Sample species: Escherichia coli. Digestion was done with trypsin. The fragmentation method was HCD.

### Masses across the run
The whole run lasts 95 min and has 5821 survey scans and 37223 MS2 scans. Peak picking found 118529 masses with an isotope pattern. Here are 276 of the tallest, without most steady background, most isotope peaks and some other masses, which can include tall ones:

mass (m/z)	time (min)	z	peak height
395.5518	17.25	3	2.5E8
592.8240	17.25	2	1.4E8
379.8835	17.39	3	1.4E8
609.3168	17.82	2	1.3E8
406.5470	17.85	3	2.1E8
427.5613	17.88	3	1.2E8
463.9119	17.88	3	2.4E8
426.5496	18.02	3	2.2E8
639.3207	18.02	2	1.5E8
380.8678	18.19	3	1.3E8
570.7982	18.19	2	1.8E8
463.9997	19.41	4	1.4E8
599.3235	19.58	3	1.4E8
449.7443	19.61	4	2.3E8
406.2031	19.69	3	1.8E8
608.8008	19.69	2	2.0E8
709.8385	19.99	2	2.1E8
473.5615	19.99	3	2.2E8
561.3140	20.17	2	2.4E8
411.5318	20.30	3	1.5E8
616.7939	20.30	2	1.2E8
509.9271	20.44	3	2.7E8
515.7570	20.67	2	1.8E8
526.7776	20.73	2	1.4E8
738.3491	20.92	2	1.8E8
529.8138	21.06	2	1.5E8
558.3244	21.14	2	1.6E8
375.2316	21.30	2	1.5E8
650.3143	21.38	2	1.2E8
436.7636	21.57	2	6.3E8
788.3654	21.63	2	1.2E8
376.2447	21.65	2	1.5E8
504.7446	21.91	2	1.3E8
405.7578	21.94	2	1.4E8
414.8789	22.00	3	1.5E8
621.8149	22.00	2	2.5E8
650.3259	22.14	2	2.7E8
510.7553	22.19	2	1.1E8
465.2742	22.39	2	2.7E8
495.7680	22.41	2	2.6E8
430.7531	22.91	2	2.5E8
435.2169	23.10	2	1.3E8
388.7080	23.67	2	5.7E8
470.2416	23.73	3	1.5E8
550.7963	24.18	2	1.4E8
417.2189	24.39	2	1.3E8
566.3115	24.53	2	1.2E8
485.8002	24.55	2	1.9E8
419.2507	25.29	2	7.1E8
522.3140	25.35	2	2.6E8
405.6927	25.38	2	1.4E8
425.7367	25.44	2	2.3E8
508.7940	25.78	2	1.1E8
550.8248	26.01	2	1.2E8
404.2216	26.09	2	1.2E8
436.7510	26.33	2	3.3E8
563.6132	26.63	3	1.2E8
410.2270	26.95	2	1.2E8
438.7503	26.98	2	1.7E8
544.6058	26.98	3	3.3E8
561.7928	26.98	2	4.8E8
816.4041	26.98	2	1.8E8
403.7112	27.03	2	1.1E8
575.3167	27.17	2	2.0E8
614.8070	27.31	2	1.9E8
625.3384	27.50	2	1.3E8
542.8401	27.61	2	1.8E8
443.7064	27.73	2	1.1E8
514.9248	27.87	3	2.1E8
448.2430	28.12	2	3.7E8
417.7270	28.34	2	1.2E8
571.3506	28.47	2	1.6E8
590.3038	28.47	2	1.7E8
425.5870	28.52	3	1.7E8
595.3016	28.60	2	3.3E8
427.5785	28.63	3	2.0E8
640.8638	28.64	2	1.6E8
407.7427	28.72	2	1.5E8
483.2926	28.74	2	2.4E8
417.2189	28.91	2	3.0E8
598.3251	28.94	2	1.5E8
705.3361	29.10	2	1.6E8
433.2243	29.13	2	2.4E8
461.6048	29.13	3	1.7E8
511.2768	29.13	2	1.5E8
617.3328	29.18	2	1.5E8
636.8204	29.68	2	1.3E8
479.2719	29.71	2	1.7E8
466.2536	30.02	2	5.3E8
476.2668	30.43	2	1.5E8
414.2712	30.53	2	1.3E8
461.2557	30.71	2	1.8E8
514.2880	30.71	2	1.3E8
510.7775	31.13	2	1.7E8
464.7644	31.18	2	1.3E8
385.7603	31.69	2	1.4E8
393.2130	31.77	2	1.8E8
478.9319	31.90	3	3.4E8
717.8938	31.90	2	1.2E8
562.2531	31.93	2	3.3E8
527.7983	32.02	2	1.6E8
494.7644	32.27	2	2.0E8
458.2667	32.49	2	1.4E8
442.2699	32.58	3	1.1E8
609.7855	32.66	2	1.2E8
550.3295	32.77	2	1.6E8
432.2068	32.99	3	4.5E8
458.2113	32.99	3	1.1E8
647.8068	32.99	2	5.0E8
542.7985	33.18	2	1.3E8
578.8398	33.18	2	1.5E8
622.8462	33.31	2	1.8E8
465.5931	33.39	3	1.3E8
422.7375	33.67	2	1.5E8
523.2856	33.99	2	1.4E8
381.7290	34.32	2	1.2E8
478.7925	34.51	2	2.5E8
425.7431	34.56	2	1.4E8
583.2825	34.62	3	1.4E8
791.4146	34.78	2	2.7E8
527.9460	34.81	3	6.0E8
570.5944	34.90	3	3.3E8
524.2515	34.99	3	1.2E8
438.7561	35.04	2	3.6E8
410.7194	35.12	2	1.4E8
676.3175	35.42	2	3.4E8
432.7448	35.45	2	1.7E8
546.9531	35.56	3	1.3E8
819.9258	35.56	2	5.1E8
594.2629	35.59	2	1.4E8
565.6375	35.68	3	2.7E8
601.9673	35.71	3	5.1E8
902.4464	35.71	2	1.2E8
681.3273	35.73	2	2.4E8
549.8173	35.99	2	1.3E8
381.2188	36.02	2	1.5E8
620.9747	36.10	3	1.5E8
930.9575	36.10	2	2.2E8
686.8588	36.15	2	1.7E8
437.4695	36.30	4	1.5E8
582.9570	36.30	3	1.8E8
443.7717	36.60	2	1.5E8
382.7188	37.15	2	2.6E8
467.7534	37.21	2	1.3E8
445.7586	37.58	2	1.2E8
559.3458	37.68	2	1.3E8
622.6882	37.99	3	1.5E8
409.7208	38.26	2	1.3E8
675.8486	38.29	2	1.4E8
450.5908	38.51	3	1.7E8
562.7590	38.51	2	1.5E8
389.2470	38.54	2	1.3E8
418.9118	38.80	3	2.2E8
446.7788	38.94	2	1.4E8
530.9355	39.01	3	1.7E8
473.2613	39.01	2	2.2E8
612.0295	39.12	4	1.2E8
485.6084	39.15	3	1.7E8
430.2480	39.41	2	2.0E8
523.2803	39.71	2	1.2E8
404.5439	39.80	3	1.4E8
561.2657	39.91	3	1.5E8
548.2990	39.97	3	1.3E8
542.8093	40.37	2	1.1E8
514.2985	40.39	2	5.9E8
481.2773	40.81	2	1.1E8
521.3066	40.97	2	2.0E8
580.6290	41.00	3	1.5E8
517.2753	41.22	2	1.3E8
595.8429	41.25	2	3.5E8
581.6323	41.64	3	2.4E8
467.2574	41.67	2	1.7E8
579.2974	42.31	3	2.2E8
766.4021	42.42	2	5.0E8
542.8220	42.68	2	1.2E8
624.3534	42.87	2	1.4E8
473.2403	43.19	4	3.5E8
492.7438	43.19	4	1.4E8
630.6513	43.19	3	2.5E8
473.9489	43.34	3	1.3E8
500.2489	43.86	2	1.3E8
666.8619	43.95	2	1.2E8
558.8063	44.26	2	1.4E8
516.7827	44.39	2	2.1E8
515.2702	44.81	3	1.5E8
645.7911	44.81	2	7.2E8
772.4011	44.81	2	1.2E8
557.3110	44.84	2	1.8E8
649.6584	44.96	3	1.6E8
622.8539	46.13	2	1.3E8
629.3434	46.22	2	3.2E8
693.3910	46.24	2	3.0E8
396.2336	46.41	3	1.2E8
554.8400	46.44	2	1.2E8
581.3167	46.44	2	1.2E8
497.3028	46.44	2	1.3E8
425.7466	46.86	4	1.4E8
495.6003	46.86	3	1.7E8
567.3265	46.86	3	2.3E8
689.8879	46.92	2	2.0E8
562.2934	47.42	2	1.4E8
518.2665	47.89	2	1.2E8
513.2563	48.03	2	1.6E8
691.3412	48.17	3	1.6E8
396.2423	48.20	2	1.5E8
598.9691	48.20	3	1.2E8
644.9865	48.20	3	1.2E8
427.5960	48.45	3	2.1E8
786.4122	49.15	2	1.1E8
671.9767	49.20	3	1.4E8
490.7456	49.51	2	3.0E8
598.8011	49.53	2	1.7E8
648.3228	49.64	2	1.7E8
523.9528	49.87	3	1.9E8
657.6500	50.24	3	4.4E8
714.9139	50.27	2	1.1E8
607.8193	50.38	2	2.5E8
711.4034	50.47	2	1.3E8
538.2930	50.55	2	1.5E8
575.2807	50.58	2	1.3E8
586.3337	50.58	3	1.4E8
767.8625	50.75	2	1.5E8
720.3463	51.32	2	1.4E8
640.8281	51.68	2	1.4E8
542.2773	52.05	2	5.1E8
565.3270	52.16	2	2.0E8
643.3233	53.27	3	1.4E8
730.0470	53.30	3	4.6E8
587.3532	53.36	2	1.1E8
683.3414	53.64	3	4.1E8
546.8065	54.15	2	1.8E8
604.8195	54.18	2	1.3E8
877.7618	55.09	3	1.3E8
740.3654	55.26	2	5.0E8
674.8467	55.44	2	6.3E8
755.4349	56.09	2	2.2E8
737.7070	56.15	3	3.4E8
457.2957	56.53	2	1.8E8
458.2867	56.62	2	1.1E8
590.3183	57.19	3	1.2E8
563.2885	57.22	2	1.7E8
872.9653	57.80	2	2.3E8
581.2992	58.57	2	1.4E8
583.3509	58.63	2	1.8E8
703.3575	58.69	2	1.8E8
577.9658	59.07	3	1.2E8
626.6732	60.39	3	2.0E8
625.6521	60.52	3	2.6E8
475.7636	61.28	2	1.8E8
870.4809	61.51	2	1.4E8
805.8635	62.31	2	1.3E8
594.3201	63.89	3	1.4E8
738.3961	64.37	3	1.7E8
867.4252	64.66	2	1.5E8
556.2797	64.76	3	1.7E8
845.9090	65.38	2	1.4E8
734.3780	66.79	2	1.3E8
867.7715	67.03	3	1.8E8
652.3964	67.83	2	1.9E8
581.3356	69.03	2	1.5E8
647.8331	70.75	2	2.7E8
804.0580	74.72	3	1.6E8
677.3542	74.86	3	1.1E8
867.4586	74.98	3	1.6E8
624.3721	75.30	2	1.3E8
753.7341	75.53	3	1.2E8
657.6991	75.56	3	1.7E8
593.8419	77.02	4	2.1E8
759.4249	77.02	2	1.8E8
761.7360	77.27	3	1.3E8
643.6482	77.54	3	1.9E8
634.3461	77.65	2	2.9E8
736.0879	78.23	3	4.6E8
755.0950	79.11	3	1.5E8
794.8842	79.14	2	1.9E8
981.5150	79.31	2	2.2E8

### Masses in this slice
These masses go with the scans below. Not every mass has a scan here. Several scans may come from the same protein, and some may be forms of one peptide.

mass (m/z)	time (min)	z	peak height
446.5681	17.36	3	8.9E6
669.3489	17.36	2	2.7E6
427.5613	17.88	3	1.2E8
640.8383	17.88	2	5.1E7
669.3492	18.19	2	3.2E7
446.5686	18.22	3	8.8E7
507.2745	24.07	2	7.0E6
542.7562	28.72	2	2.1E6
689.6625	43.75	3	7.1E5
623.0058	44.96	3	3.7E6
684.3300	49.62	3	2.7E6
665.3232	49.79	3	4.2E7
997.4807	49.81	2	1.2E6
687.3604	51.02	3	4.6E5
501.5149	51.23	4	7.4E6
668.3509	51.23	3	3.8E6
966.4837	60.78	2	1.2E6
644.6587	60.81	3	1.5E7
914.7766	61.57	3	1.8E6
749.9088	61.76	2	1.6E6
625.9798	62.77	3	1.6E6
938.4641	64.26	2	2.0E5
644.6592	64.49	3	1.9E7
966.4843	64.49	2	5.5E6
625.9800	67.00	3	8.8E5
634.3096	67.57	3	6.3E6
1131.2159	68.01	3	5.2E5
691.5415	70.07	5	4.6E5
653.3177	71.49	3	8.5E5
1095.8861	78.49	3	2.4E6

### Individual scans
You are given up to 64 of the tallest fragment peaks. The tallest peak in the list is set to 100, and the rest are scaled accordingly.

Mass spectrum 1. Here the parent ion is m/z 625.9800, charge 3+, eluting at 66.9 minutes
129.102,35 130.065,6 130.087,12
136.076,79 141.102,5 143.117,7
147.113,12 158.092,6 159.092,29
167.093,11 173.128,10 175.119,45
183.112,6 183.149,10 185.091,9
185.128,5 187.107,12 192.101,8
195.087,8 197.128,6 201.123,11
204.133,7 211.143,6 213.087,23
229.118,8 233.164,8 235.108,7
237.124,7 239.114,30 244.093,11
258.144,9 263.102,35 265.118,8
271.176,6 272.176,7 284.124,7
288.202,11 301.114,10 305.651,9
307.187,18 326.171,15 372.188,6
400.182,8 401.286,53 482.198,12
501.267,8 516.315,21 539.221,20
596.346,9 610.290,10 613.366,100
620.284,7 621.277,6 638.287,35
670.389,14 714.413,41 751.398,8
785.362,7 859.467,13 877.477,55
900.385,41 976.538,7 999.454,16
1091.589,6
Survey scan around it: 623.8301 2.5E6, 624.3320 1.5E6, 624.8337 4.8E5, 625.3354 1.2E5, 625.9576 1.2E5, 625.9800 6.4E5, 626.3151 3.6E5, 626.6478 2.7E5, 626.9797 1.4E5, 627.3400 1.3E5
Match: THN[Deamidated]QGVFDVYTPDILR
P(correct): 0.85
Also possible: THNQ[Deamidated]GVFDVYTPDILR (0.15)
From: Formate acetyltransferase 1 (pflB, P09373)
Annotation under the best match:
ion	m/z
imm. Y	136.08
y1-NH3	158.09
y1	175.12
int PD-CO	185.09
int DI-CO	201.12
int PD	213.09
int DI	229.12
int FD-CO	235.11
int YT-CO	237.12
b2	239.11
int N[Deamidated]Q	244.09
int FD	263.10
int YT	265.12
y2-NH3	271.18
y2	288.20
int N[Deamidated]QG	301.11
y5^2+	307.19
int PDI	326.17
int N[Deamidated]QGV	400.18
y3	401.29
b4	482.20
y4	516.32
b5	539.22
y5-NH3	596.35
a6	610.29
y5	613.37
b6-H2O	620.28
b6	638.29
y6	714.41
b7	785.36
y7-H2O	859.47
y7	877.48
b8	900.39
y8	976.54
b9	999.45

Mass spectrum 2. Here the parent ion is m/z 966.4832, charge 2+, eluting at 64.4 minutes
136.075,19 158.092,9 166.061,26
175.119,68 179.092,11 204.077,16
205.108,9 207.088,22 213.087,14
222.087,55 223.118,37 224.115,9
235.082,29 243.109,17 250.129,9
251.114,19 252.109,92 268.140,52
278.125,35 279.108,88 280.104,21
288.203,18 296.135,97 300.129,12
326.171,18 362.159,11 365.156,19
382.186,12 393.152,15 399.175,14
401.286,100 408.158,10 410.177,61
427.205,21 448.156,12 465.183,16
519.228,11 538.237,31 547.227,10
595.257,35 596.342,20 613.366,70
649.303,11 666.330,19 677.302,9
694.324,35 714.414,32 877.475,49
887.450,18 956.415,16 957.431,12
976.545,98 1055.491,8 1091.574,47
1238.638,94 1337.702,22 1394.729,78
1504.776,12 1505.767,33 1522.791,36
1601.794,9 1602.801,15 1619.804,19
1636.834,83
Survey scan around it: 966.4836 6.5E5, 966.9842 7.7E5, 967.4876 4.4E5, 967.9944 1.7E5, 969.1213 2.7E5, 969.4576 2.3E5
Compared with scan 1, this peptide measures about 56.03 Da heavier. Recurring here: that scan's y1, y2, y3, y5, y6, y7 and y8. Moved by the same mass: scan 1's b4 to 538.24, b5 to 595.26, b6 to 694.32, b8 to 956.42, b9 to 1055.49.
Match: [Carbamidomethyl]-THNQGVFDVYTPDILR
P(correct): 0.90
From: Formate acetyltransferase 1 (pflB, P09373)
Annotation:
ion	m/z
imm. Y	136.08
y1-NH3	158.09
y1	175.12
int PD	213.09
int HN-CO	224.12
int NQ	243.11
int HN	252.11
a2	268.14
b2-H2O	278.13
y2	288.20
b2	296.14
int NQG	300.13
int PDI	326.17
a3	382.19
b3-NH3	393.15
y3	401.29
b3	410.18
b4	538.24
b5	595.26
y5-NH3	596.34
y5	613.37
a6	666.33
b6-NH3	677.30
b6	694.32
y6	714.41
y7	877.48
y15^2+	887.45
b8	956.42
y8	976.55
b9	1055.49
y9	1091.57
y10	1238.64
y11	1337.70
y12	1394.73
y13-H2O	1504.78
y13-NH3	1505.77
y13	1522.79
y14-NH3	1619.80
y14	1636.83

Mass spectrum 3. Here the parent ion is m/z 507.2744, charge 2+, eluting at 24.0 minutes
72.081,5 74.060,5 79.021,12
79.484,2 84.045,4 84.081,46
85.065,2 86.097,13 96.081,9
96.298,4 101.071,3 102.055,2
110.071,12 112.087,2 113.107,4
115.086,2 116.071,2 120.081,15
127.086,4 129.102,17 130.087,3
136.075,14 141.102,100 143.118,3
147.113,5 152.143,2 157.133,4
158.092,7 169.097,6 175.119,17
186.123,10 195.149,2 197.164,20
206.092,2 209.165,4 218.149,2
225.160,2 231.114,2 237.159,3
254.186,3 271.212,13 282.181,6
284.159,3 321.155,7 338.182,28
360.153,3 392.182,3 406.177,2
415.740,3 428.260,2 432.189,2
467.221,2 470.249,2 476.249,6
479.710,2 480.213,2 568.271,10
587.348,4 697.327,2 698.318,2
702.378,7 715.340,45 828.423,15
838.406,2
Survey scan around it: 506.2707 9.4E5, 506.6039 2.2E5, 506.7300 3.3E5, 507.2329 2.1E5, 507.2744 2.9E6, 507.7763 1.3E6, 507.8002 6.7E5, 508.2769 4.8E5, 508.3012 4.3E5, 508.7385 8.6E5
Match: [Carbamidomethyl]-KIFTEYR
P(correct): 0.80
Also possible: K[Carbamidomethyl]IFTEYR (0.10)
From: Formate acetyltransferase 1 (pflB, P09373)
Annotation under the best match:
ion	m/z
imm. T	74.06
imm. E-H2O	84.05
imm. K-NH3	84.08
imm. L/I	86.10
imm. E	102.06
imm. R-NH3	112.09
imm. F	120.08
imm. Y	136.08
y1-NH3	158.09
y1	175.12
b1	186.12
a2	271.21
b2-NH3	282.18
y2-NH3	321.16
y2	338.18
b3-H2O	428.26
y3	467.22
y4	568.27
y5-H2O	697.33
y5-NH3	698.32
y5	715.34
y6	828.42

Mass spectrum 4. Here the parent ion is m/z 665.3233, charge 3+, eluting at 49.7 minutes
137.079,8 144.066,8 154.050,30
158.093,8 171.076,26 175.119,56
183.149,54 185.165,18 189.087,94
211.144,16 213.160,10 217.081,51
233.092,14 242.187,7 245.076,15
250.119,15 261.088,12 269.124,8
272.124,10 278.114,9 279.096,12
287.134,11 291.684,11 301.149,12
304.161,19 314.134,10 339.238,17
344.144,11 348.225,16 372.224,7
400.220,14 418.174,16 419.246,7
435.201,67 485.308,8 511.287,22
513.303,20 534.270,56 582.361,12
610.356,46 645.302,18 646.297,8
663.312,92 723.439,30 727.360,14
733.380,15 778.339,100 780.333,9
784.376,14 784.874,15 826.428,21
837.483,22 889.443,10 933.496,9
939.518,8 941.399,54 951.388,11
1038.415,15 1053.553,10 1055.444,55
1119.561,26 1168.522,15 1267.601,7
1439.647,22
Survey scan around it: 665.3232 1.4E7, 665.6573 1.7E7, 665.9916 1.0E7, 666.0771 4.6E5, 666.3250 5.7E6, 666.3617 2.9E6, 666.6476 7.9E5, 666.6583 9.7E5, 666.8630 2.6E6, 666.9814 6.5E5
Match: SEPIKGDVLNYDEVMER
P(correct): 0.99
From: Formate acetyltransferase 1 (pflB, P09373)
Annotation:
ion	m/z
y1-NH3	158.09
y1	175.12
int PI-CO	183.15
int VL-CO	185.17
a2	189.09
int PI	211.14
int VL	213.16
b2	217.08
int IK	242.19
int DE	245.08
int NY-CO	250.12
int ME	261.09
int GDV	272.12
int NY	278.11
int YD	279.10
y2-NH3	287.13
int KGD	301.15
y2	304.16
b3	314.13
int PIK	339.24
int DEV	344.14
int KGDV	400.22
y3-NH3	418.17
y3	435.20
int PIKGD	511.29
y4	534.27
int PIKGDV	610.36
y5-H2O	645.30
y5	663.31
b7	727.36
y6	778.34
y13^2+	784.38
y13^2+ iso1	784.87
b8	826.43
y15^2+	889.44
b9	939.52
y7	941.40
y8-NH3	1038.42
b10	1053.55
y8	1055.44
y9	1168.52
y10	1267.60
y12	1439.65

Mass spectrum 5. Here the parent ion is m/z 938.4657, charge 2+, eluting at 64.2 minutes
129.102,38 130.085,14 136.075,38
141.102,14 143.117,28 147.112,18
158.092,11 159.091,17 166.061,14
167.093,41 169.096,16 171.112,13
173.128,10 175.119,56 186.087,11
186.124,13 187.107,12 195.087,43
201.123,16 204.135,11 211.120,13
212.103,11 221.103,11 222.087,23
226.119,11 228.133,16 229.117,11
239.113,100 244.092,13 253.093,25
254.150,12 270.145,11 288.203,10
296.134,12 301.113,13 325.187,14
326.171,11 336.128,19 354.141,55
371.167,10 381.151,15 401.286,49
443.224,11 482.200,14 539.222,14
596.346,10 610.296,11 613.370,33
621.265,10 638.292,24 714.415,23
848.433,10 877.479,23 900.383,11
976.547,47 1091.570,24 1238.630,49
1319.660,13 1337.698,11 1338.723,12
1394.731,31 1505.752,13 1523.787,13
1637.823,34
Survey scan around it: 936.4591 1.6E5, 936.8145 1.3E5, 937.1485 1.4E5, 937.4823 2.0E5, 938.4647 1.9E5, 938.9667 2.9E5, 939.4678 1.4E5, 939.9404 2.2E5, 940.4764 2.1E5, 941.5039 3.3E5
Same neutral mass as scan 1, in a different charge state, but 3 min earlier. Recurring here: scan 1's b8, y1, y2, y3, y5, y6, y7 and y8.
Match: THN[Deamidated]QGVFDVYTPDILR
P(correct): 0.98
From: Formate acetyltransferase 1 (pflB, P09373)
Annotation:
ion	m/z
imm. Y	136.08
y1-NH3	158.09
y1	175.12
int QG	186.09
int DI-CO	201.12
a2	211.12
b2-H2O	221.10
int DI	229.12
b2	239.11
int N[Deamidated]Q	244.09
int HN[Deamidated]	253.09
y2	288.20
int N[Deamidated]QG	301.11
int PDI	326.17
b3-H2O	336.13
b3	354.14
int HN[Deamidated]Q	381.15
y3	401.29
b4	482.20
b5	539.22
y5-NH3	596.35
a6	610.30
y5	613.37
b6-NH3	621.27
b6	638.29
y6	714.42
y7	877.48
b8	900.38
y8	976.55
y9	1091.57
y10	1238.63
y11	1337.70
y12	1394.73
y13-NH3	1505.75
y14	1637.82

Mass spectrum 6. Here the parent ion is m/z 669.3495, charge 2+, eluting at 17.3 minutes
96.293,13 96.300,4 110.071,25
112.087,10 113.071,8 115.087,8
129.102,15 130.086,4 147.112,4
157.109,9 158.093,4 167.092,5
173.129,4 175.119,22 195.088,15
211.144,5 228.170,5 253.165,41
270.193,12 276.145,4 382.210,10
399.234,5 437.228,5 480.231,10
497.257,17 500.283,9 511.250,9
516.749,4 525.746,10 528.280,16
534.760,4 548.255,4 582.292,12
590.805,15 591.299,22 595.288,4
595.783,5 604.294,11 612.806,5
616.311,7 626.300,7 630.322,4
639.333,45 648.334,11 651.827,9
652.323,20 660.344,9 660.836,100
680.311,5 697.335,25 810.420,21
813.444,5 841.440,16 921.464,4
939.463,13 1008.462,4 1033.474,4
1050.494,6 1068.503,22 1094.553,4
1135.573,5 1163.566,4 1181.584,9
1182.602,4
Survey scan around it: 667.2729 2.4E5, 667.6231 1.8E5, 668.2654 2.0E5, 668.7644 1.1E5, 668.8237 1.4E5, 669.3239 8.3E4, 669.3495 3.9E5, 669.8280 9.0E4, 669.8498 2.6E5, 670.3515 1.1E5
Match: LREEIAEQH[Carbamidomethyl]R
P(correct): 0.75
From: Formate acetyltransferase 1 (pflB, P09373), if the peptide is right
Annotation:
ion	m/z
imm. H	110.07
imm. R-NH3	112.09
y1-H2O	157.11
y1-NH3	158.09
y1	175.12
b2-NH3	253.17
b2	270.19
b3-NH3	382.21
b3	399.23
y3-NH3	480.23
y3	497.26
a4	500.28
b4-NH3	511.25
y8-H2O^2+	525.75
b4	528.28
y8^2+	534.76
b9^2+	582.29
y9-NH3^2+	604.29
y9^2+	612.81
y4	626.30
precursor-H2O^2+	660.34
precursor-NH3^2+	660.84
y5-NH3	680.31
y5	697.34
y6	810.42
a7	813.44
b7	841.44
y7	939.46
y8-H2O	1050.49
y8	1068.50

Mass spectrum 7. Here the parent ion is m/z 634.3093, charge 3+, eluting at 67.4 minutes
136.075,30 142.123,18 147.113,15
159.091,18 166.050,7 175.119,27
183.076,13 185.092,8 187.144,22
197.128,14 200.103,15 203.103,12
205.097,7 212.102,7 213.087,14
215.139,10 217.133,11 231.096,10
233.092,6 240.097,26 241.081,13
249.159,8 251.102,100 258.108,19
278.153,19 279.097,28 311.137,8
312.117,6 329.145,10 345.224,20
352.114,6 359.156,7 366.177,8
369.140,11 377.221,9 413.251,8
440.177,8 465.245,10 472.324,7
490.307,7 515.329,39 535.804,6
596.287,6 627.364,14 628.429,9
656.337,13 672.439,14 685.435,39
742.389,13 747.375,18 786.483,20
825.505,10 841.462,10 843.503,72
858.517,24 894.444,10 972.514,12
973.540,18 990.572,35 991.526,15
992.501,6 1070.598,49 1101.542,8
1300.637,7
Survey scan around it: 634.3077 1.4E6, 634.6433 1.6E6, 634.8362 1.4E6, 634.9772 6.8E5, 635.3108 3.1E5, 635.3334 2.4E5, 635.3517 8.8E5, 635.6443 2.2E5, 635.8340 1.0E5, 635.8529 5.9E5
Match: ITEQEAQEMVDHLVMK
P(correct): 0.90
From: Formate acetyltransferase 1 (pflB, P09373)
Annotation:
ion	m/z
y1	147.11
a2	187.14
b2-H2O	197.13
b2	215.14
y2	278.15
y3	377.22
y4	490.31
y5	627.36
y6	742.39
y7	841.46
y9	1101.54
y11	1300.64

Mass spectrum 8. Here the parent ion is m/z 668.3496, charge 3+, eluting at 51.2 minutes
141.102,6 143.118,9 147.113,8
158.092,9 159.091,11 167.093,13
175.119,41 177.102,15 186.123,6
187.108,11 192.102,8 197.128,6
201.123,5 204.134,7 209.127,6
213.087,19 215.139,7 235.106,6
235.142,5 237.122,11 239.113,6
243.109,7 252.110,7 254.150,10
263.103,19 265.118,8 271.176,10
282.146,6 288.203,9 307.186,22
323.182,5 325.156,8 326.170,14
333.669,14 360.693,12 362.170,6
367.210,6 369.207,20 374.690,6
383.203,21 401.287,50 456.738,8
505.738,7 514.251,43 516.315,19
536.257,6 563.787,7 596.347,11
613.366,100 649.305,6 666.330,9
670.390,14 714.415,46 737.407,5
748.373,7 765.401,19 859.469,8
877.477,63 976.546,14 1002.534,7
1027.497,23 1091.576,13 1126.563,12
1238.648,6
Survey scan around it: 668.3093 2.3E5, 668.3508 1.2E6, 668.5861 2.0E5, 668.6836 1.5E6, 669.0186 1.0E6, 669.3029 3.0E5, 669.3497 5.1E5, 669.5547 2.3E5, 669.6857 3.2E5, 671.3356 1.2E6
Compared with scan 2, the neutral mass is about 71.08 Da heavier. Shared peaks include scan 2's y2, y3, y5, y6, y7, y8, y9 and y10. Moved by the same mass: scan 2's b2 to 367.21 (b3 here), b5 to 666.33 (b6 here), b6 to 765.40 (b7 here), b8 to 1027.50 (b9 here), b9 to 1126.56 (b10 here).
Match: KTHNQGVFDVYTPDILR
P(correct): 0.99
From: Formate acetyltransferase 1 (pflB, P09373)
Annotation:
ion	m/z
y1-NH3	158.09
y1	175.12
int PD	213.09
int FD-CO	235.11
int YT-CO	237.12
int TH	239.11
int NQ	243.11
int HN	252.11
int FD	263.10
int YT	265.12
y2-NH3	271.18
y2	288.20
y5^2+	307.19
b6-NH3^2+	325.16
int PDI	326.17
b6^2+	333.67
int VFD	362.17
b3	367.21
b7-NH3^2+	374.69
b7^2+	383.20
y3	401.29
b8^2+	456.74
b9-NH3^2+	505.74
b9^2+	514.25
y4	516.32
b10^2+	563.79
y5	613.37
b6-NH3	649.31
b6	666.33
y6	714.42
a7	737.41
b7-NH3	748.37
b7	765.40
y7-H2O	859.47
y7	877.48
y8	976.55
b9	1027.50
y9	1091.58
b10	1126.56
y10	1238.65

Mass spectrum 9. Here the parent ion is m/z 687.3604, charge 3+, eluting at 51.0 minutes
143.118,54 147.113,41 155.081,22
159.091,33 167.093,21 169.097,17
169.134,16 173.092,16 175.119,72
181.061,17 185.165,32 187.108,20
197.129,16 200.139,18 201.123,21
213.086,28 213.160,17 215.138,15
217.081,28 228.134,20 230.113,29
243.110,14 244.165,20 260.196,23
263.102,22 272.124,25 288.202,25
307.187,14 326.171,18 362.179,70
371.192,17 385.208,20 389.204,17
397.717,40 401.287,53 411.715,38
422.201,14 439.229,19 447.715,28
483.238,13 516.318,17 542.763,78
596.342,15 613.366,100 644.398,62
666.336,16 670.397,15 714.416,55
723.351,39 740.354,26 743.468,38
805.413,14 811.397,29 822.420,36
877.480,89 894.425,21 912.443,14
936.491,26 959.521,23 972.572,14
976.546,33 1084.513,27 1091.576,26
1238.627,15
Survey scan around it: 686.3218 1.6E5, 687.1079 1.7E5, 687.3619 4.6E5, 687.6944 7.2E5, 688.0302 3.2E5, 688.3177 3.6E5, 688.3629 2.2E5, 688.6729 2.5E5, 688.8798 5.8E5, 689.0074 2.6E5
Against scan 8, this peptide measures about 57.03 Da heavier. Shared peaks include scan 8's y4, y5, y5^2+, y6, y7, y8, y9 and y10. Shifted by that mass, divided by the ion's charge: scan 8's b6 to 723.35, b6^2+ to 362.18, b7 to 822.42, b7^2+ to 411.72, b9 to 1084.51.
Match: [Carbamidomethyl]-KTHNQGVFDVYTPDILR
P(correct): 0.70
From: Formate acetyltransferase 1 (pflB, P09373), if the peptide is right
Annotation:
ion	m/z
y1	175.12
int PD	213.09
int NQ	243.11
int FD	263.10
y2	288.20
y5^2+	307.19
int PDI	326.17
b6^2+	362.18
y3	401.29
b7^2+	411.72
y4	516.32
b9^2+	542.76
y5-NH3	596.34
y5	613.37
b5	666.34
y6	714.42
b6	723.35
b7	822.42
y7	877.48
y8-NH3	959.52
y8	976.55
b9	1084.51
y9	1091.58
y10	1238.63

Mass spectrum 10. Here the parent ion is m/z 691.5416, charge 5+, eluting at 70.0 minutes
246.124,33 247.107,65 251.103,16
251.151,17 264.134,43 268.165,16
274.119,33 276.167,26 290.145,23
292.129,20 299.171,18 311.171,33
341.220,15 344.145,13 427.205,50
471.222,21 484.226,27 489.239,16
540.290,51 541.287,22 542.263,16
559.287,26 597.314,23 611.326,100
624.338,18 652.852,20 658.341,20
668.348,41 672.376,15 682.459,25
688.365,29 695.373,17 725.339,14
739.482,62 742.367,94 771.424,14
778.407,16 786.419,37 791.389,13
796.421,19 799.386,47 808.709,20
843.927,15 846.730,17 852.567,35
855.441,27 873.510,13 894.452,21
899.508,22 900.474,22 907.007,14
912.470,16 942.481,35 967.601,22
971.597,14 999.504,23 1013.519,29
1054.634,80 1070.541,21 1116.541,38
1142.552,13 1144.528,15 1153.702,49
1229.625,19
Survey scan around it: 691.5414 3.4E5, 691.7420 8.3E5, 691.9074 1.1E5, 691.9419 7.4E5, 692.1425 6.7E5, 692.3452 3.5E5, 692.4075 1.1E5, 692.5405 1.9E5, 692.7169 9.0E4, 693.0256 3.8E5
Match: QYITALNIIHYMH[Carbamidomethyl]DKYSYEASLMALHDR
P(correct): 0.15
Also possible: QYITALNIIH[Carbamidomethyl]YMHDKYSYEASLMALHDR (0.15)
From: Formate acetyltransferase 1 (pflB, P09373), if the peptide is right
Annotation under the best match:
ion	m/z
a2	264.13
b2-H2O	274.12
y2	290.15
b2	292.13
int ALN	299.17
int LNI	341.22
y3	427.21
b4-NH3	489.24
y4	540.29
int KYSY	542.26
b5-H2O	559.29
y5	611.33
b6-H2O	672.38
y6-NH3	725.34
y6	742.37
b7-H2O	786.42
y19^3+	808.71
b8-H2O	899.51
b8-NH3	900.47
y8	942.48
y9	1013.52
y10	1142.55

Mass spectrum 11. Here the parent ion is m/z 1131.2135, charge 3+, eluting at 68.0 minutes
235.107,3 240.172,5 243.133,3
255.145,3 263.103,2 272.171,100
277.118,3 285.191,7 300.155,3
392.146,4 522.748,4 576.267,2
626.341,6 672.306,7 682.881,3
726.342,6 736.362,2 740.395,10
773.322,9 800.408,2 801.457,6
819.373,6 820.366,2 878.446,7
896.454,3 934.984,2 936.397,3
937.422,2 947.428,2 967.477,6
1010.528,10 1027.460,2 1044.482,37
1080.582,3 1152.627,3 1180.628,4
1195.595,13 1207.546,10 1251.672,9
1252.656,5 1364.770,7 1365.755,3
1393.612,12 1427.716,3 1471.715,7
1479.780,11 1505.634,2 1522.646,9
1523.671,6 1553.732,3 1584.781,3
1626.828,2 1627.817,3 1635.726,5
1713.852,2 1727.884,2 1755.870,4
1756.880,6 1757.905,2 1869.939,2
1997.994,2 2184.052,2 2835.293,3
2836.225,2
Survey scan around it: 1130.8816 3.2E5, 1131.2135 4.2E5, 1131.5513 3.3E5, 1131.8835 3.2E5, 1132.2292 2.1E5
Match: VK[Carboxymethyl]PIRDEDGLAIDFEIEGEYPQFGNNDPR
P(correct): 0.35
From: Formate acetyltransferase 1 (pflB, P09373), if the peptide is right
Annotation:
ion	m/z
int DF-CO	235.11
int EI	243.13
y2-NH3	255.15
int DF	263.10
y2	272.17
int FE	277.12
int AID	300.16
int DFE	392.15
y9^2+	522.75
y6	672.31
int PIRDED	726.34
y7	819.37
y8	947.43
y9-NH3	1027.46
y9	1044.48
y10	1207.55
b11	1252.66
b12	1365.76
y12	1393.61
y13-NH3	1505.63
y13	1522.65
y27^2+	1553.73
b14	1627.82
y14	1635.73
b15	1756.88
b16	1869.94

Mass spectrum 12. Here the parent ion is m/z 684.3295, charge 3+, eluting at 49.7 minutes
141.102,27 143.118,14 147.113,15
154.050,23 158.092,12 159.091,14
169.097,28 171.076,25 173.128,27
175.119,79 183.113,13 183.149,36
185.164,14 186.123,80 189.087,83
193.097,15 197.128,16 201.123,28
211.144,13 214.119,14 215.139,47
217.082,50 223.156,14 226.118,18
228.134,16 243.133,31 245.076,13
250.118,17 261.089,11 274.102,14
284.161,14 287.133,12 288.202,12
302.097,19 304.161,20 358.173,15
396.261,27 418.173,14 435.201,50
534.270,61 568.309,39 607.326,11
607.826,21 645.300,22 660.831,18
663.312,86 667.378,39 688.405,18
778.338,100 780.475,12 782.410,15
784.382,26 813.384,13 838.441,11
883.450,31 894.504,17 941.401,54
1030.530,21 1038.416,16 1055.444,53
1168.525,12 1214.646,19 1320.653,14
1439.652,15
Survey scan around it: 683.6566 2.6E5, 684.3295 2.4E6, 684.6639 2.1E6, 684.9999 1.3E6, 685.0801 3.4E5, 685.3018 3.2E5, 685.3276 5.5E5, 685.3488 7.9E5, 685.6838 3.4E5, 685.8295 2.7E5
Against scan 4, the neutral mass is about 57.02 Da heavier. Shared peaks include that scan's y3, y4, y5, y6, y7, y8, y9 and y12. Shifted by that mass: scan 4's b2 to 274.10, b7 to 784.38, b8 to 883.45.
Match: [Carbamidomethyl]-SEPIKGDVLNYDEVMER
P(correct): 0.70
From: Formate acetyltransferase 1 (pflB, P09373), if the peptide is right
Annotation:
ion	m/z
y1-NH3	158.09
y1	175.12
b2	274.10
y2-NH3	287.13
y2	304.16
int PIKG	396.26
y3-NH3	418.17
y3	435.20
y4	534.27
y5-H2O	645.30
y5	663.31
y6	778.34
b7	784.38
b8	883.45
y7	941.40
y8-NH3	1038.42
y8	1055.44
y9	1168.53
y12	1439.65

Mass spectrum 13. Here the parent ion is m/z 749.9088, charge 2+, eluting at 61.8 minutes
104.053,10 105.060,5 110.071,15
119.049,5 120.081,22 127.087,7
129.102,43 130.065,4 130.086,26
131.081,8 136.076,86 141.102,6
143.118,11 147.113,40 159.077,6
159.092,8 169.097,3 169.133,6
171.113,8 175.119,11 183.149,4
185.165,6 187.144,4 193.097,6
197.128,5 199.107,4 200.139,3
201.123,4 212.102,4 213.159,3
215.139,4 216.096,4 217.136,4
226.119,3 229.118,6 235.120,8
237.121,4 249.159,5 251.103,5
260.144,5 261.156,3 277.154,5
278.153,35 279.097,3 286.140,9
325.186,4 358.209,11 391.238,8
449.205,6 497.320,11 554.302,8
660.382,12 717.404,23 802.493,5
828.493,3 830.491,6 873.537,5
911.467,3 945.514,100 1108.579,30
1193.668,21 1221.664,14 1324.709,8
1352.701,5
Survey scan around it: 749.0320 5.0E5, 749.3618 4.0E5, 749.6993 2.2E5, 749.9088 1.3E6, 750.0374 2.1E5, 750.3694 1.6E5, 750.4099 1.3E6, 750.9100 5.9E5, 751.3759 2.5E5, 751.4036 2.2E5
Match: [Carbamidomethyl]-RVALYGIDYLMK
P(correct): 0.40
From: Formate acetyltransferase 1 (pflB, P09373), if the peptide is right
Annotation:
ion	m/z
imm. M	104.05
y1-H2O	129.10
y1-NH3	130.09
imm. Y	136.08
int VA-CO	143.12
y1	147.11
int VA	171.11
int ID-CO	201.12
int ID	229.12
int LY-CO	249.16
int DY-CO	251.10
y2-H2O	260.14
int LY	277.15
y2	278.15
int DY	279.10
int GID	286.14
y3	391.24
int YGID	449.21
b4	497.32
y4	554.30
b5	660.38
b6	717.40
a7	802.49
b7	830.49
b8	945.51
b9	1108.58
a10	1193.67
b10	1221.66
a11	1324.71
b11	1352.70

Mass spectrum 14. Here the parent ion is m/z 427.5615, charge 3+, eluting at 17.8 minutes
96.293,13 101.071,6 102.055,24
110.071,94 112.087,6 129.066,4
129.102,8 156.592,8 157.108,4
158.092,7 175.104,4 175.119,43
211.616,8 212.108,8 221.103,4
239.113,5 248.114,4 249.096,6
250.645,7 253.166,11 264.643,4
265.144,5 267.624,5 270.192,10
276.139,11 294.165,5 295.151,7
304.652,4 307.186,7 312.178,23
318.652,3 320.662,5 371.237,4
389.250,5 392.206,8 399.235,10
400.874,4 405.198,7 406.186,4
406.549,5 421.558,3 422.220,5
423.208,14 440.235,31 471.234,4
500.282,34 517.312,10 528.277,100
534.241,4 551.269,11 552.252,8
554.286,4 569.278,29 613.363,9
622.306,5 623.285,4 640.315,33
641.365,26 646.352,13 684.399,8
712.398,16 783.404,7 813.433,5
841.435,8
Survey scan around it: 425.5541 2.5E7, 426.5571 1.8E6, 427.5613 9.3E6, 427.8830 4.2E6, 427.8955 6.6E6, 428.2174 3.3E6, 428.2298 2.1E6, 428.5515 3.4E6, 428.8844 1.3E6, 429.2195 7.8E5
Match: LREEIAEQHR
P(correct): 0.99
From: Formate acetyltransferase 1 (pflB, P09373)
Annotation:
ion	m/z
imm. Q	101.07
imm. E	102.06
imm. H	110.07
imm. R-NH3	112.09
y2^2+	156.59
y1-H2O	157.11
y1-NH3	158.09
y1	175.12
y3-NH3^2+	212.11
b2-NH3	253.17
b4^2+	264.64
b2	270.19
y4-H2O^2+	276.14
y2-H2O	294.17
y2-NH3	295.15
y2	312.18
y5^2+	320.66
a3	371.24
b3	399.24
precursor-H2O^3+	421.56
y3-NH3	423.21
y3	440.24
a4	500.28
b4	528.28
y4-H2O	551.27
y4-NH3	552.25
y4	569.28
a5	613.36
y5-H2O	622.31
y5-NH3	623.29
y5	640.32
b5	641.37
a6	684.40
b6	712.40
b7	841.44

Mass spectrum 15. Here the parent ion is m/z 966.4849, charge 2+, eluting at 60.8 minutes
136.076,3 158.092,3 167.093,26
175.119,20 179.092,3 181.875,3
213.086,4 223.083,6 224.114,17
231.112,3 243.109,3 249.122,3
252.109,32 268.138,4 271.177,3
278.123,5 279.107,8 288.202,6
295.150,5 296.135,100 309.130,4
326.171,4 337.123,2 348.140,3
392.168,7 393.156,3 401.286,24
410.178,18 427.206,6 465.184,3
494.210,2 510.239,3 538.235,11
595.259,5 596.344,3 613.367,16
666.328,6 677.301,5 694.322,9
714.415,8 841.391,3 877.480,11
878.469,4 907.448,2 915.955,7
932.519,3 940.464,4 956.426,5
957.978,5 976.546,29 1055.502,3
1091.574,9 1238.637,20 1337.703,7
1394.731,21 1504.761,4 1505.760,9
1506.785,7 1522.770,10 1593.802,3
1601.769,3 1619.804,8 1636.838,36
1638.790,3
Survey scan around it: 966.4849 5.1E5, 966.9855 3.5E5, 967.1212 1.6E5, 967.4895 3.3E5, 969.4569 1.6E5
The same precursor as scan 2, but 4 min earlier. A modification may sit on another residue here, which would move the fragments between the two sites. Shared peaks include scan 2's y7, y8, y9, y10, y11, y12, y13 and y14.
Match: TH[Carbamidomethyl]NQGVFDVYTPDILR
P(correct): 0.65
Also possible: [Carbamidomethyl]-THNQGVFDVYTPDILR (0.05)
From: Formate acetyltransferase 1 (pflB, P09373), if the peptide is right
Annotation under the best match:
ion	m/z
imm. Y	136.08
y1-NH3	158.09
y1	175.12
int PD	213.09
int NQ	243.11
a2	268.14
y2-NH3	271.18
b2-H2O	278.12
y2	288.20
b2	296.14
int H[Carbamidomethyl]N	309.13
int PDI	326.17
b3-H2O	392.17
b3-NH3	393.16
y3	401.29
b3	410.18
int H[Carbamidomethyl]NQG	494.21
a4	510.24
b4	538.24
b5	595.26
y5-NH3	596.34
y5	613.37
a6	666.33
b6-NH3	677.30
b6	694.32
y6	714.42
b7	841.39
y7	877.48
y15-NH3^2+	907.45
y15^2+	915.96
b8	956.43
precursor-NH3^2+	957.98
y8	976.55
b9	1055.50
y9	1091.57
y10	1238.64
y11	1337.70
y12	1394.73
y13-H2O	1504.76
y13-NH3	1505.76
y13	1522.77
y14-NH3	1619.80
y14	1636.84

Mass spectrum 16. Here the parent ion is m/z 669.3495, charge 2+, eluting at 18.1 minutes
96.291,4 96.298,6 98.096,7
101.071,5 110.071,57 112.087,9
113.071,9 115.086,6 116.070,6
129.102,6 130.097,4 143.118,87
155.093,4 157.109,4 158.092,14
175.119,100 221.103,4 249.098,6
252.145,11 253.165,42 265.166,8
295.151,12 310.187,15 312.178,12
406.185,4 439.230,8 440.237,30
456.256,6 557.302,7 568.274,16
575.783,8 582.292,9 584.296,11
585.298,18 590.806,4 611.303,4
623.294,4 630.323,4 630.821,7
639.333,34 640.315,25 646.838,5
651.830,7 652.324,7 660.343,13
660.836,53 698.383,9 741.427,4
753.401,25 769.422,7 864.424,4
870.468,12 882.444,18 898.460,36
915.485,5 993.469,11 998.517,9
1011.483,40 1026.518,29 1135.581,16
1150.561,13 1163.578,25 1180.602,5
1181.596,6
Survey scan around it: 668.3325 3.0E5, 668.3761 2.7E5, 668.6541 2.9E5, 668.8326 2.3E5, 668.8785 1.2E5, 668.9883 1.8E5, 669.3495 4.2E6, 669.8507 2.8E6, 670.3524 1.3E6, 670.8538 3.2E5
Compared with scan 14, the neutral mass is about 57.02 Da heavier. Shared peaks include that scan's y1, y2, y3 and y5. Moved by the same mass: that scan's b3 to 456.26, b4 to 585.30, b5 to 698.38, b6 to 769.42, b7 to 898.46.
Match: [Carbamidomethyl]-LREEIAEQHR
P(correct): 0.85
From: Formate acetyltransferase 1 (pflB, P09373)
Annotation:
ion	m/z
imm. Q	101.07
imm. H	110.07
imm. R-NH3	112.09
a1	143.12
y1-H2O	157.11
y1-NH3	158.09
y1	175.12
y2-NH3	295.15
b2-NH3	310.19
y2	312.18
b3-NH3	439.23
y3	440.24
b3	456.26
a4	557.30
b4-NH3	568.27
y9-NH3^2+	575.78
b9^2+	582.29
y9^2+	584.30
b4	585.30
y5-NH3	623.29
y5	640.32
precursor-H2O^2+	660.34
precursor-NH3^2+	660.84
b5	698.38
a6	741.43
y6	753.40
b6	769.42
y7-H2O	864.42
a7	870.47
y7	882.44
b7	898.46
y8-H2O	993.47
y8	1011.48
b8	1026.52
a9	1135.58
y9-NH3	1150.56
b9	1163.58

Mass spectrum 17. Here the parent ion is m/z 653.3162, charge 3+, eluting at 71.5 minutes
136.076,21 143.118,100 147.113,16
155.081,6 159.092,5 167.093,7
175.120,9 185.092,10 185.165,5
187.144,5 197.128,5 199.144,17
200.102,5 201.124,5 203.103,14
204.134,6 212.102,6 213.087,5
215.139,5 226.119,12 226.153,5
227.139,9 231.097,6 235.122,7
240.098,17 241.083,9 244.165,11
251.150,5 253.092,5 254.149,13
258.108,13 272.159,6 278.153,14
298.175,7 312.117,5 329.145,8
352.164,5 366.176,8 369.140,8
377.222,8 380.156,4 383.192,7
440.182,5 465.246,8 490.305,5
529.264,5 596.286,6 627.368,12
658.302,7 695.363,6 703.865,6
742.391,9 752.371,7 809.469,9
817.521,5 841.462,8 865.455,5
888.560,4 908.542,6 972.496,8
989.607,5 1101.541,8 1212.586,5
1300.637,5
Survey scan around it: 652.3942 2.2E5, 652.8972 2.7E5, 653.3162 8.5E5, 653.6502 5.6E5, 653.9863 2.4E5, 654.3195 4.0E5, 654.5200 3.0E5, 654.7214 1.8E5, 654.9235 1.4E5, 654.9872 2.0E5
Against scan 7, this peptide measures about 57.02 Da heavier. Shared peaks include that scan's y2, y3, y4, y5, y6, y7, y9 and y11. Moved by the same mass: that scan's b2 to 272.16.
Match: [Carbamidomethyl]-ITEQEAQEMVDHLVMK
P(correct): 0.70
From: Formate acetyltransferase 1 (pflB, P09373), if the peptide is right
Annotation:
ion	m/z
a1	143.12
y1	147.11
int AQ	200.10
int TE-CO	203.10
int TE-H2O	213.09
int TE	231.10
int EQ-H2O	240.10
a2	244.17
int HL	251.15
int DH	253.09
b2-H2O	254.15
int EQ	258.11
b2	272.16
y2	278.15
int QEA	329.15
int VDH	352.16
int DHL	366.18
y3	377.22
b3-H2O	383.19
int VDHL	465.25
y4	490.31
b4	529.26
y5	627.37
b5	658.30
y6	742.39
y7	841.46
y8	972.50
y9	1101.54
y10-NH3	1212.59
y11	1300.64

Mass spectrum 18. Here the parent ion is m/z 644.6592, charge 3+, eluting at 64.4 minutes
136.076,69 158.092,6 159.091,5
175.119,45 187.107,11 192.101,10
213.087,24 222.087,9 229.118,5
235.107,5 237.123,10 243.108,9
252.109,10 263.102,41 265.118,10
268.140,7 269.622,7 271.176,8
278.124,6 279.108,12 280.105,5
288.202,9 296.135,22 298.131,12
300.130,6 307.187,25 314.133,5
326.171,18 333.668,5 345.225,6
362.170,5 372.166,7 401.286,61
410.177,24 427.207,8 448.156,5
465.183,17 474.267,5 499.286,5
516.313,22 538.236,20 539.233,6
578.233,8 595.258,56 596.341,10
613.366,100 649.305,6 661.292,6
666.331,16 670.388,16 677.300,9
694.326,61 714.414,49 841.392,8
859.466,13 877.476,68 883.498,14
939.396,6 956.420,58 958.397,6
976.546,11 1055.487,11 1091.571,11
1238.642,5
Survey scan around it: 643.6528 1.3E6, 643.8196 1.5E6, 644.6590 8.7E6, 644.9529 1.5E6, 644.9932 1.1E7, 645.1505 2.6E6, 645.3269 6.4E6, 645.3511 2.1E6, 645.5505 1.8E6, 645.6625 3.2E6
Same neutral mass as scan 2, at another charge and at about the same time. Recurring here: that scan's y2, y3, y5, y6, y7, y8, y9 and y10.
Match: [Carbamidomethyl]-THNQGVFDVYTPDILR
P(correct): 0.70
From: Formate acetyltransferase 1 (pflB, P09373), if the peptide is right
Annotation:
ion	m/z
imm. Y	136.08
y1-NH3	158.09
y1	175.12
int PD	213.09
int DI	229.12
int FD-CO	235.11
int YT-CO	237.12
int NQ	243.11
int HN	252.11
int FD	263.10
int YT	265.12
a2	268.14
b4^2+	269.62
y2-NH3	271.18
b2-H2O	278.12
y2	288.20
b2	296.14
b5^2+	298.13
int NQG	300.13
y5^2+	307.19
int TPD	314.13
int PDI	326.17
int VFD	362.17
y3	401.29
b3	410.18
y4-NH3	499.29
y4	516.31
b4	538.24
b5-NH3	578.23
b5	595.26
y5-NH3	596.34
y5	613.37
a6	666.33
b6-NH3	677.30
b6	694.33
y6	714.41
b7	841.39
y7-H2O	859.47
y7	877.48
b8-NH3	939.40
b8	956.42
y8	976.55
b9	1055.49
y9	1091.57
y10	1238.64

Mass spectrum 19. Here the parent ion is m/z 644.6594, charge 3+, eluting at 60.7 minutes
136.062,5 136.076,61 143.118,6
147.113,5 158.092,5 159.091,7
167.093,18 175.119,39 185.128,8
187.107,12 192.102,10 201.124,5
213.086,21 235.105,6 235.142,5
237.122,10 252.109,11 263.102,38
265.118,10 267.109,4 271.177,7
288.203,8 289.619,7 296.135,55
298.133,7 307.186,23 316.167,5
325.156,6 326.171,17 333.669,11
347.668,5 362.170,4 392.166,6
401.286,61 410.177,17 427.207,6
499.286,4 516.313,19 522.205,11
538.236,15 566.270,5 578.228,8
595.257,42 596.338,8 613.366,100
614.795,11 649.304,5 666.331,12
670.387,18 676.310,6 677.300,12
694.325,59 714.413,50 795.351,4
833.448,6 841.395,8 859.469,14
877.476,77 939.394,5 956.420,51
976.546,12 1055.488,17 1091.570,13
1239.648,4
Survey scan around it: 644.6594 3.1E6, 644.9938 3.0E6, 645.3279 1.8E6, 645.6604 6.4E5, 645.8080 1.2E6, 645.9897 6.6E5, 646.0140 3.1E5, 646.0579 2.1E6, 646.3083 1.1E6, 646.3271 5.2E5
The same neutral mass as scan 2, at another charge, but 4 min earlier. The peaks in common include scan 2's y1, y2, y3, y5, y6, y7, y8 and y9.
Match: [Carbamidomethyl]-THNQGVFDVYTPDILR
P(correct): 0.65
Also possible: TH[Carbamidomethyl]NQGVFDVYTPDILR (0.10)
From: Formate acetyltransferase 1 (pflB, P09373), if the peptide is right
Annotation under the best match:
ion	m/z
imm. Y	136.08
y1-NH3	158.09
y1	175.12
int PD	213.09
int FD-CO	235.11
int YT-CO	237.12
int HN	252.11
int FD	263.10
int YT	265.12
y2-NH3	271.18
y2	288.20
b5-NH3^2+	289.62
b2	296.14
b5^2+	298.13
y5^2+	307.19
int PDI	326.17
b6^2+	347.67
int VFD	362.17
b3-H2O	392.17
y3	401.29
b3	410.18
y4-NH3	499.29
y4	516.31
b4	538.24
b5-NH3	578.23
b5	595.26
y5-NH3	596.34
y5	613.37
a6	666.33
b6-H2O	676.31
b6-NH3	677.30
b6	694.33
y6	714.41
b7	841.40
y7-H2O	859.47
y7	877.48
b8-NH3	939.39
b8	956.42
y8	976.55
b9	1055.49
y9	1091.57

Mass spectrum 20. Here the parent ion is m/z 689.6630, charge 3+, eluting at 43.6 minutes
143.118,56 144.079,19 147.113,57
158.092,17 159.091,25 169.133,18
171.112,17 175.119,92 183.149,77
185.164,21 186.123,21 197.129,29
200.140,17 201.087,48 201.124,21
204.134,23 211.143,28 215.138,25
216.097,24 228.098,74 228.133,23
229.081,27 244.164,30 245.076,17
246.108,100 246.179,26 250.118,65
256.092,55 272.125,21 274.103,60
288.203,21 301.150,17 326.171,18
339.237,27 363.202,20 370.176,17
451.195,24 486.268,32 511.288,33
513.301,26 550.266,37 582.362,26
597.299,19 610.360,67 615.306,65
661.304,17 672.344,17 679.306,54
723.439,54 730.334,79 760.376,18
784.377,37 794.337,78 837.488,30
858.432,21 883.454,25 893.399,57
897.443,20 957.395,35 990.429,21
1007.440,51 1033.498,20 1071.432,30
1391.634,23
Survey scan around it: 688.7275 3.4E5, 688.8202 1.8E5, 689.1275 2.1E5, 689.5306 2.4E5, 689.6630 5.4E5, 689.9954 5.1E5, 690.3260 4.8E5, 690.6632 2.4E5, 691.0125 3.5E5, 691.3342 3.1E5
Match: [Carbamidomethyl]-SEPIKGDVLNYDEVM[Oxidation]ER
P(correct): 0.70
From: Formate acetyltransferase 1 (pflB, P09373), if the peptide is right
Annotation:
ion	m/z
y1-NH3	158.09
y1	175.12
a2	246.11
b2-H2O	256.09
int GDV	272.13
b2	274.10
int KGD	301.15
b6-H2O^2+	326.17
int PIK	339.24
y3	451.20
y4-CH4SO	486.27
int PIKGD	511.29
y4	550.27
int PIKGDV	610.36
y5-CH4SO	615.31
y5-H2O	661.30
y5	679.31
y6-CH4SO	730.33
b7	784.38
y6	794.34
b8	883.45
y7-CH4SO	893.40
y15^2+	897.44
y7	957.40
y8-CH4SO	1007.44
y8	1071.43
y12-CH4SO	1391.63

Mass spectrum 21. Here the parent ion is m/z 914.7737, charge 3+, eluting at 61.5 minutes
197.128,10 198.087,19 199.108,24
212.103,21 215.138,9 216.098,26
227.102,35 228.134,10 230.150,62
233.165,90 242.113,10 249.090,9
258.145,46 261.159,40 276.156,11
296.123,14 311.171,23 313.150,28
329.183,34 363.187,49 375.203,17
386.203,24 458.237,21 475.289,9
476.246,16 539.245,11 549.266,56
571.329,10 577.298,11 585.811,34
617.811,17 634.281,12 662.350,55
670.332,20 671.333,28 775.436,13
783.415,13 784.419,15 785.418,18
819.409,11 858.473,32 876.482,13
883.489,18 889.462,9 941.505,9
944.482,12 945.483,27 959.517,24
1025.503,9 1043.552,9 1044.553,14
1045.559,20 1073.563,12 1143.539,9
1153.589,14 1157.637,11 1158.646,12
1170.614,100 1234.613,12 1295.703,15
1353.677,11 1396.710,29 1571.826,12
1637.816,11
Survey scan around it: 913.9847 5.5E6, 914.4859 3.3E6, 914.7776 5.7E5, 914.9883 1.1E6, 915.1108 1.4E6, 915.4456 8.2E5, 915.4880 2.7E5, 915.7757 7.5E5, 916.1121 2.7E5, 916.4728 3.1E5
Match: no confident match

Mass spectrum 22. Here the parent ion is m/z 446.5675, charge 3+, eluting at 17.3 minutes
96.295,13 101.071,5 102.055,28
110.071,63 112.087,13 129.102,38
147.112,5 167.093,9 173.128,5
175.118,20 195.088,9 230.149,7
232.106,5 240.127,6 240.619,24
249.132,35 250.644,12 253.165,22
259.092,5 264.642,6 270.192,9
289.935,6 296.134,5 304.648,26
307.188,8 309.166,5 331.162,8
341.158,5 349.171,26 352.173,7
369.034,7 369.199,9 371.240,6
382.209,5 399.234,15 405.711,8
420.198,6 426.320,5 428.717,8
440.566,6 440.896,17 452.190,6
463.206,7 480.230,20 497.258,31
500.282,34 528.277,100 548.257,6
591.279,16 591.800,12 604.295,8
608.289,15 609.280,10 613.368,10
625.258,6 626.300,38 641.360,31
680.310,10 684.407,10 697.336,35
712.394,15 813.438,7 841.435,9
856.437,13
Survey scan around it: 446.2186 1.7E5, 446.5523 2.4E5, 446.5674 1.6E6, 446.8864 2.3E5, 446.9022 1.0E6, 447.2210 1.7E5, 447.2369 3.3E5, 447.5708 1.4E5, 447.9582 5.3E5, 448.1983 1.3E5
Compared with scan 14, this peptide measures about 57.02 Da heavier. The peaks in common include scan 14's b2, b3, b4, b4^2+, b5, b6, b7 and y1. Moved by the same mass, divided by the ion's charge: scan 14's y2 to 369.20, y3 to 497.26, y4 to 626.30, y5 to 697.34, y5^2+ to 349.17.
Match: LREEIAEQH[Carbamidomethyl]R
P(correct): 0.90
From: Formate acetyltransferase 1 (pflB, P09373)
Annotation:
ion	m/z
imm. Q	101.07
imm. E	102.06
imm. H	110.07
imm. R-NH3	112.09
y1	175.12
y3-NH3^2+	240.62
y3^2+	249.13
b2-NH3	253.17
int EE	259.09
b4^2+	264.64
b2	270.19
y4-H2O^2+	304.65
y5^2+	349.17
y2-NH3	352.17
y2	369.20
a3	371.24
b3-NH3	382.21
b3	399.23
y6^2+	405.71
precursor-H2O^3+	440.57
precursor-NH3^3+	440.90
int EQH[Carbamidomethyl]	452.19
y3-NH3	480.23
y3	497.26
a4	500.28
b4	528.28
y9-NH3^2+	604.30
y4-H2O	608.29
a5	613.37
y4	626.30
b5	641.36
y5-NH3	680.31
a6	684.41
y5	697.34
b6	712.39
b7	841.44

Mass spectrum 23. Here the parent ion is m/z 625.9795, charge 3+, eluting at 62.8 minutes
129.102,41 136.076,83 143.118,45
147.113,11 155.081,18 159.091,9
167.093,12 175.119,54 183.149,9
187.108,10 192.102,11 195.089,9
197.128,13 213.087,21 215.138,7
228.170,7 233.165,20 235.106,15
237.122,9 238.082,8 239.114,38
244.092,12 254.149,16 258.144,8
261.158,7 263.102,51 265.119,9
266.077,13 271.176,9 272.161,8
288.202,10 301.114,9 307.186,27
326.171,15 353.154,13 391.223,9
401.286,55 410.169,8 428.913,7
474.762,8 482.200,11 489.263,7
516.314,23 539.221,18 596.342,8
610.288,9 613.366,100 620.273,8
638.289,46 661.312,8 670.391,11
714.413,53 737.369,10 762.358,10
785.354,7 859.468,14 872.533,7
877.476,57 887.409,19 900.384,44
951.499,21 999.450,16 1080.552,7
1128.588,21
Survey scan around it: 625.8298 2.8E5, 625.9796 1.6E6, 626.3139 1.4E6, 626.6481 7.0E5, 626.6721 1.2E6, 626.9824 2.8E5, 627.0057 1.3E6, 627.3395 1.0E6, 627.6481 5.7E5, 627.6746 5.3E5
Same neutral mass as scan 5, at another charge. A modification may sit on another residue here, which would move the fragments between the two sites. The peaks in common include that scan's b6, b8, y1, y2, y3, y5, y6 and y7.
Match: THNQ[Deamidated]GVFDVYTPDILR
P(correct): 0.70
Also possible: THN[Deamidated]QGVFDVYTPDILR (0.30)
From: Formate acetyltransferase 1 (pflB, P09373)
Annotation under the best match:
ion	m/z
imm. Y	136.08
y1	175.12
int PD	213.09
int FD-CO	235.11
int YT-CO	237.12
b2	239.11
int NQ[Deamidated]	244.09
int FD	263.10
int YT	265.12
y2-NH3	271.18
y2	288.20
int NQ[Deamidated]G	301.11
y5^2+	307.19
int PDI	326.17
b3	353.15
y3	401.29
b4	482.20
y4	516.31
b5	539.22
y5-NH3	596.34
y5	613.37
b6-H2O	620.27
b6	638.29
y6	714.41
b7	785.35
y7-H2O	859.47
y7	877.48
b8	900.38
b9	999.45

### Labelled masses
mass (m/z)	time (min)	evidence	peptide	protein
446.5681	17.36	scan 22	LREEIAEQH[Carbamidomethyl]R	pflB
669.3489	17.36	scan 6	LREEIAEQH[Carbamidomethyl]R (uncertain)	pflB, if the peptide is right
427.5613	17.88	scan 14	LREEIAEQHR	pflB
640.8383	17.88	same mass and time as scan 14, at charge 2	LREEIAEQHR	pflB
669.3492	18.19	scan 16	[Carbamidomethyl]-LREEIAEQHR	pflB
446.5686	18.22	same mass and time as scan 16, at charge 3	[Carbamidomethyl]-LREEIAEQHR	pflB
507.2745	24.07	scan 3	[Carbamidomethyl]-KIFTEYR (site uncertain)	pflB
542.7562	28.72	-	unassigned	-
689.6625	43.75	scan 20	[Carbamidomethyl]-SEPIKGDVLNYDEVM[Oxidation]ER (uncertain)	pflB, if the peptide is right
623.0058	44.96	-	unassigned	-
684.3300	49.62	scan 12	[Carbamidomethyl]-SEPIKGDVLNYDEVMER (uncertain)	pflB, if the peptide is right
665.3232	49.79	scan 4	SEPIKGDVLNYDEVMER	pflB
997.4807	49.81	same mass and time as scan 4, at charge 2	SEPIKGDVLNYDEVMER	pflB
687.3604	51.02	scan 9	[Carbamidomethyl]-KTHNQGVFDVYTPDILR (uncertain)	pflB, if the peptide is right
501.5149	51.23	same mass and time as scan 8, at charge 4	KTHNQGVFDVYTPDILR	pflB
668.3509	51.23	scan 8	KTHNQGVFDVYTPDILR	pflB
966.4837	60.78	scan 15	TH[Carbamidomethyl]NQGVFDVYTPDILR (uncertain)	pflB, if the peptide is right
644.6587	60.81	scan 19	[Carbamidomethyl]-THNQGVFDVYTPDILR (uncertain)	pflB, if the peptide is right
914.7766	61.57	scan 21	unassigned	-
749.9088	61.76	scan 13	[Carbamidomethyl]-RVALYGIDYLMK (only a guess)	pflB, if the peptide is right
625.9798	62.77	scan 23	THNQ[Deamidated]GVFDVYTPDILR (site uncertain)	pflB
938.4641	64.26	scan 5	THN[Deamidated]QGVFDVYTPDILR	pflB
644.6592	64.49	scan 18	[Carbamidomethyl]-THNQGVFDVYTPDILR (uncertain)	pflB, if the peptide is right
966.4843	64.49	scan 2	[Carbamidomethyl]-THNQGVFDVYTPDILR	pflB
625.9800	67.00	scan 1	THN[Deamidated]QGVFDVYTPDILR (site uncertain)	pflB
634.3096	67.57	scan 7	ITEQEAQEMVDHLVMK	pflB
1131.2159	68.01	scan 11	VK[Carboxymethyl]PIRDEDGLAIDFEIEGEYPQFGNNDPR (only a guess)	pflB, if the peptide is right
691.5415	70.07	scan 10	QYITALNIIHYMH[Carbamidomethyl]DKYSYEASLMALHDR (only a guess)	pflB, if the peptide is right
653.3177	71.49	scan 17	[Carbamidomethyl]-ITEQEAQEMVDHLVMK (uncertain)	pflB, if the peptide is right
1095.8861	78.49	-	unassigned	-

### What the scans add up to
- Scans 1, 2, 3, 4, 5, 7, 8, 14, 16, 22 and 23: 6 peptides of Formate acetyltransferase 1 (pflB, P09373). These scans cover residues 136-159, 220-229, 297-312 and 463-479 of its 760 residues. Scans 6, 9, 10, 11, 12, 13, 15, 17, 18, 19 and 20 may belong here too.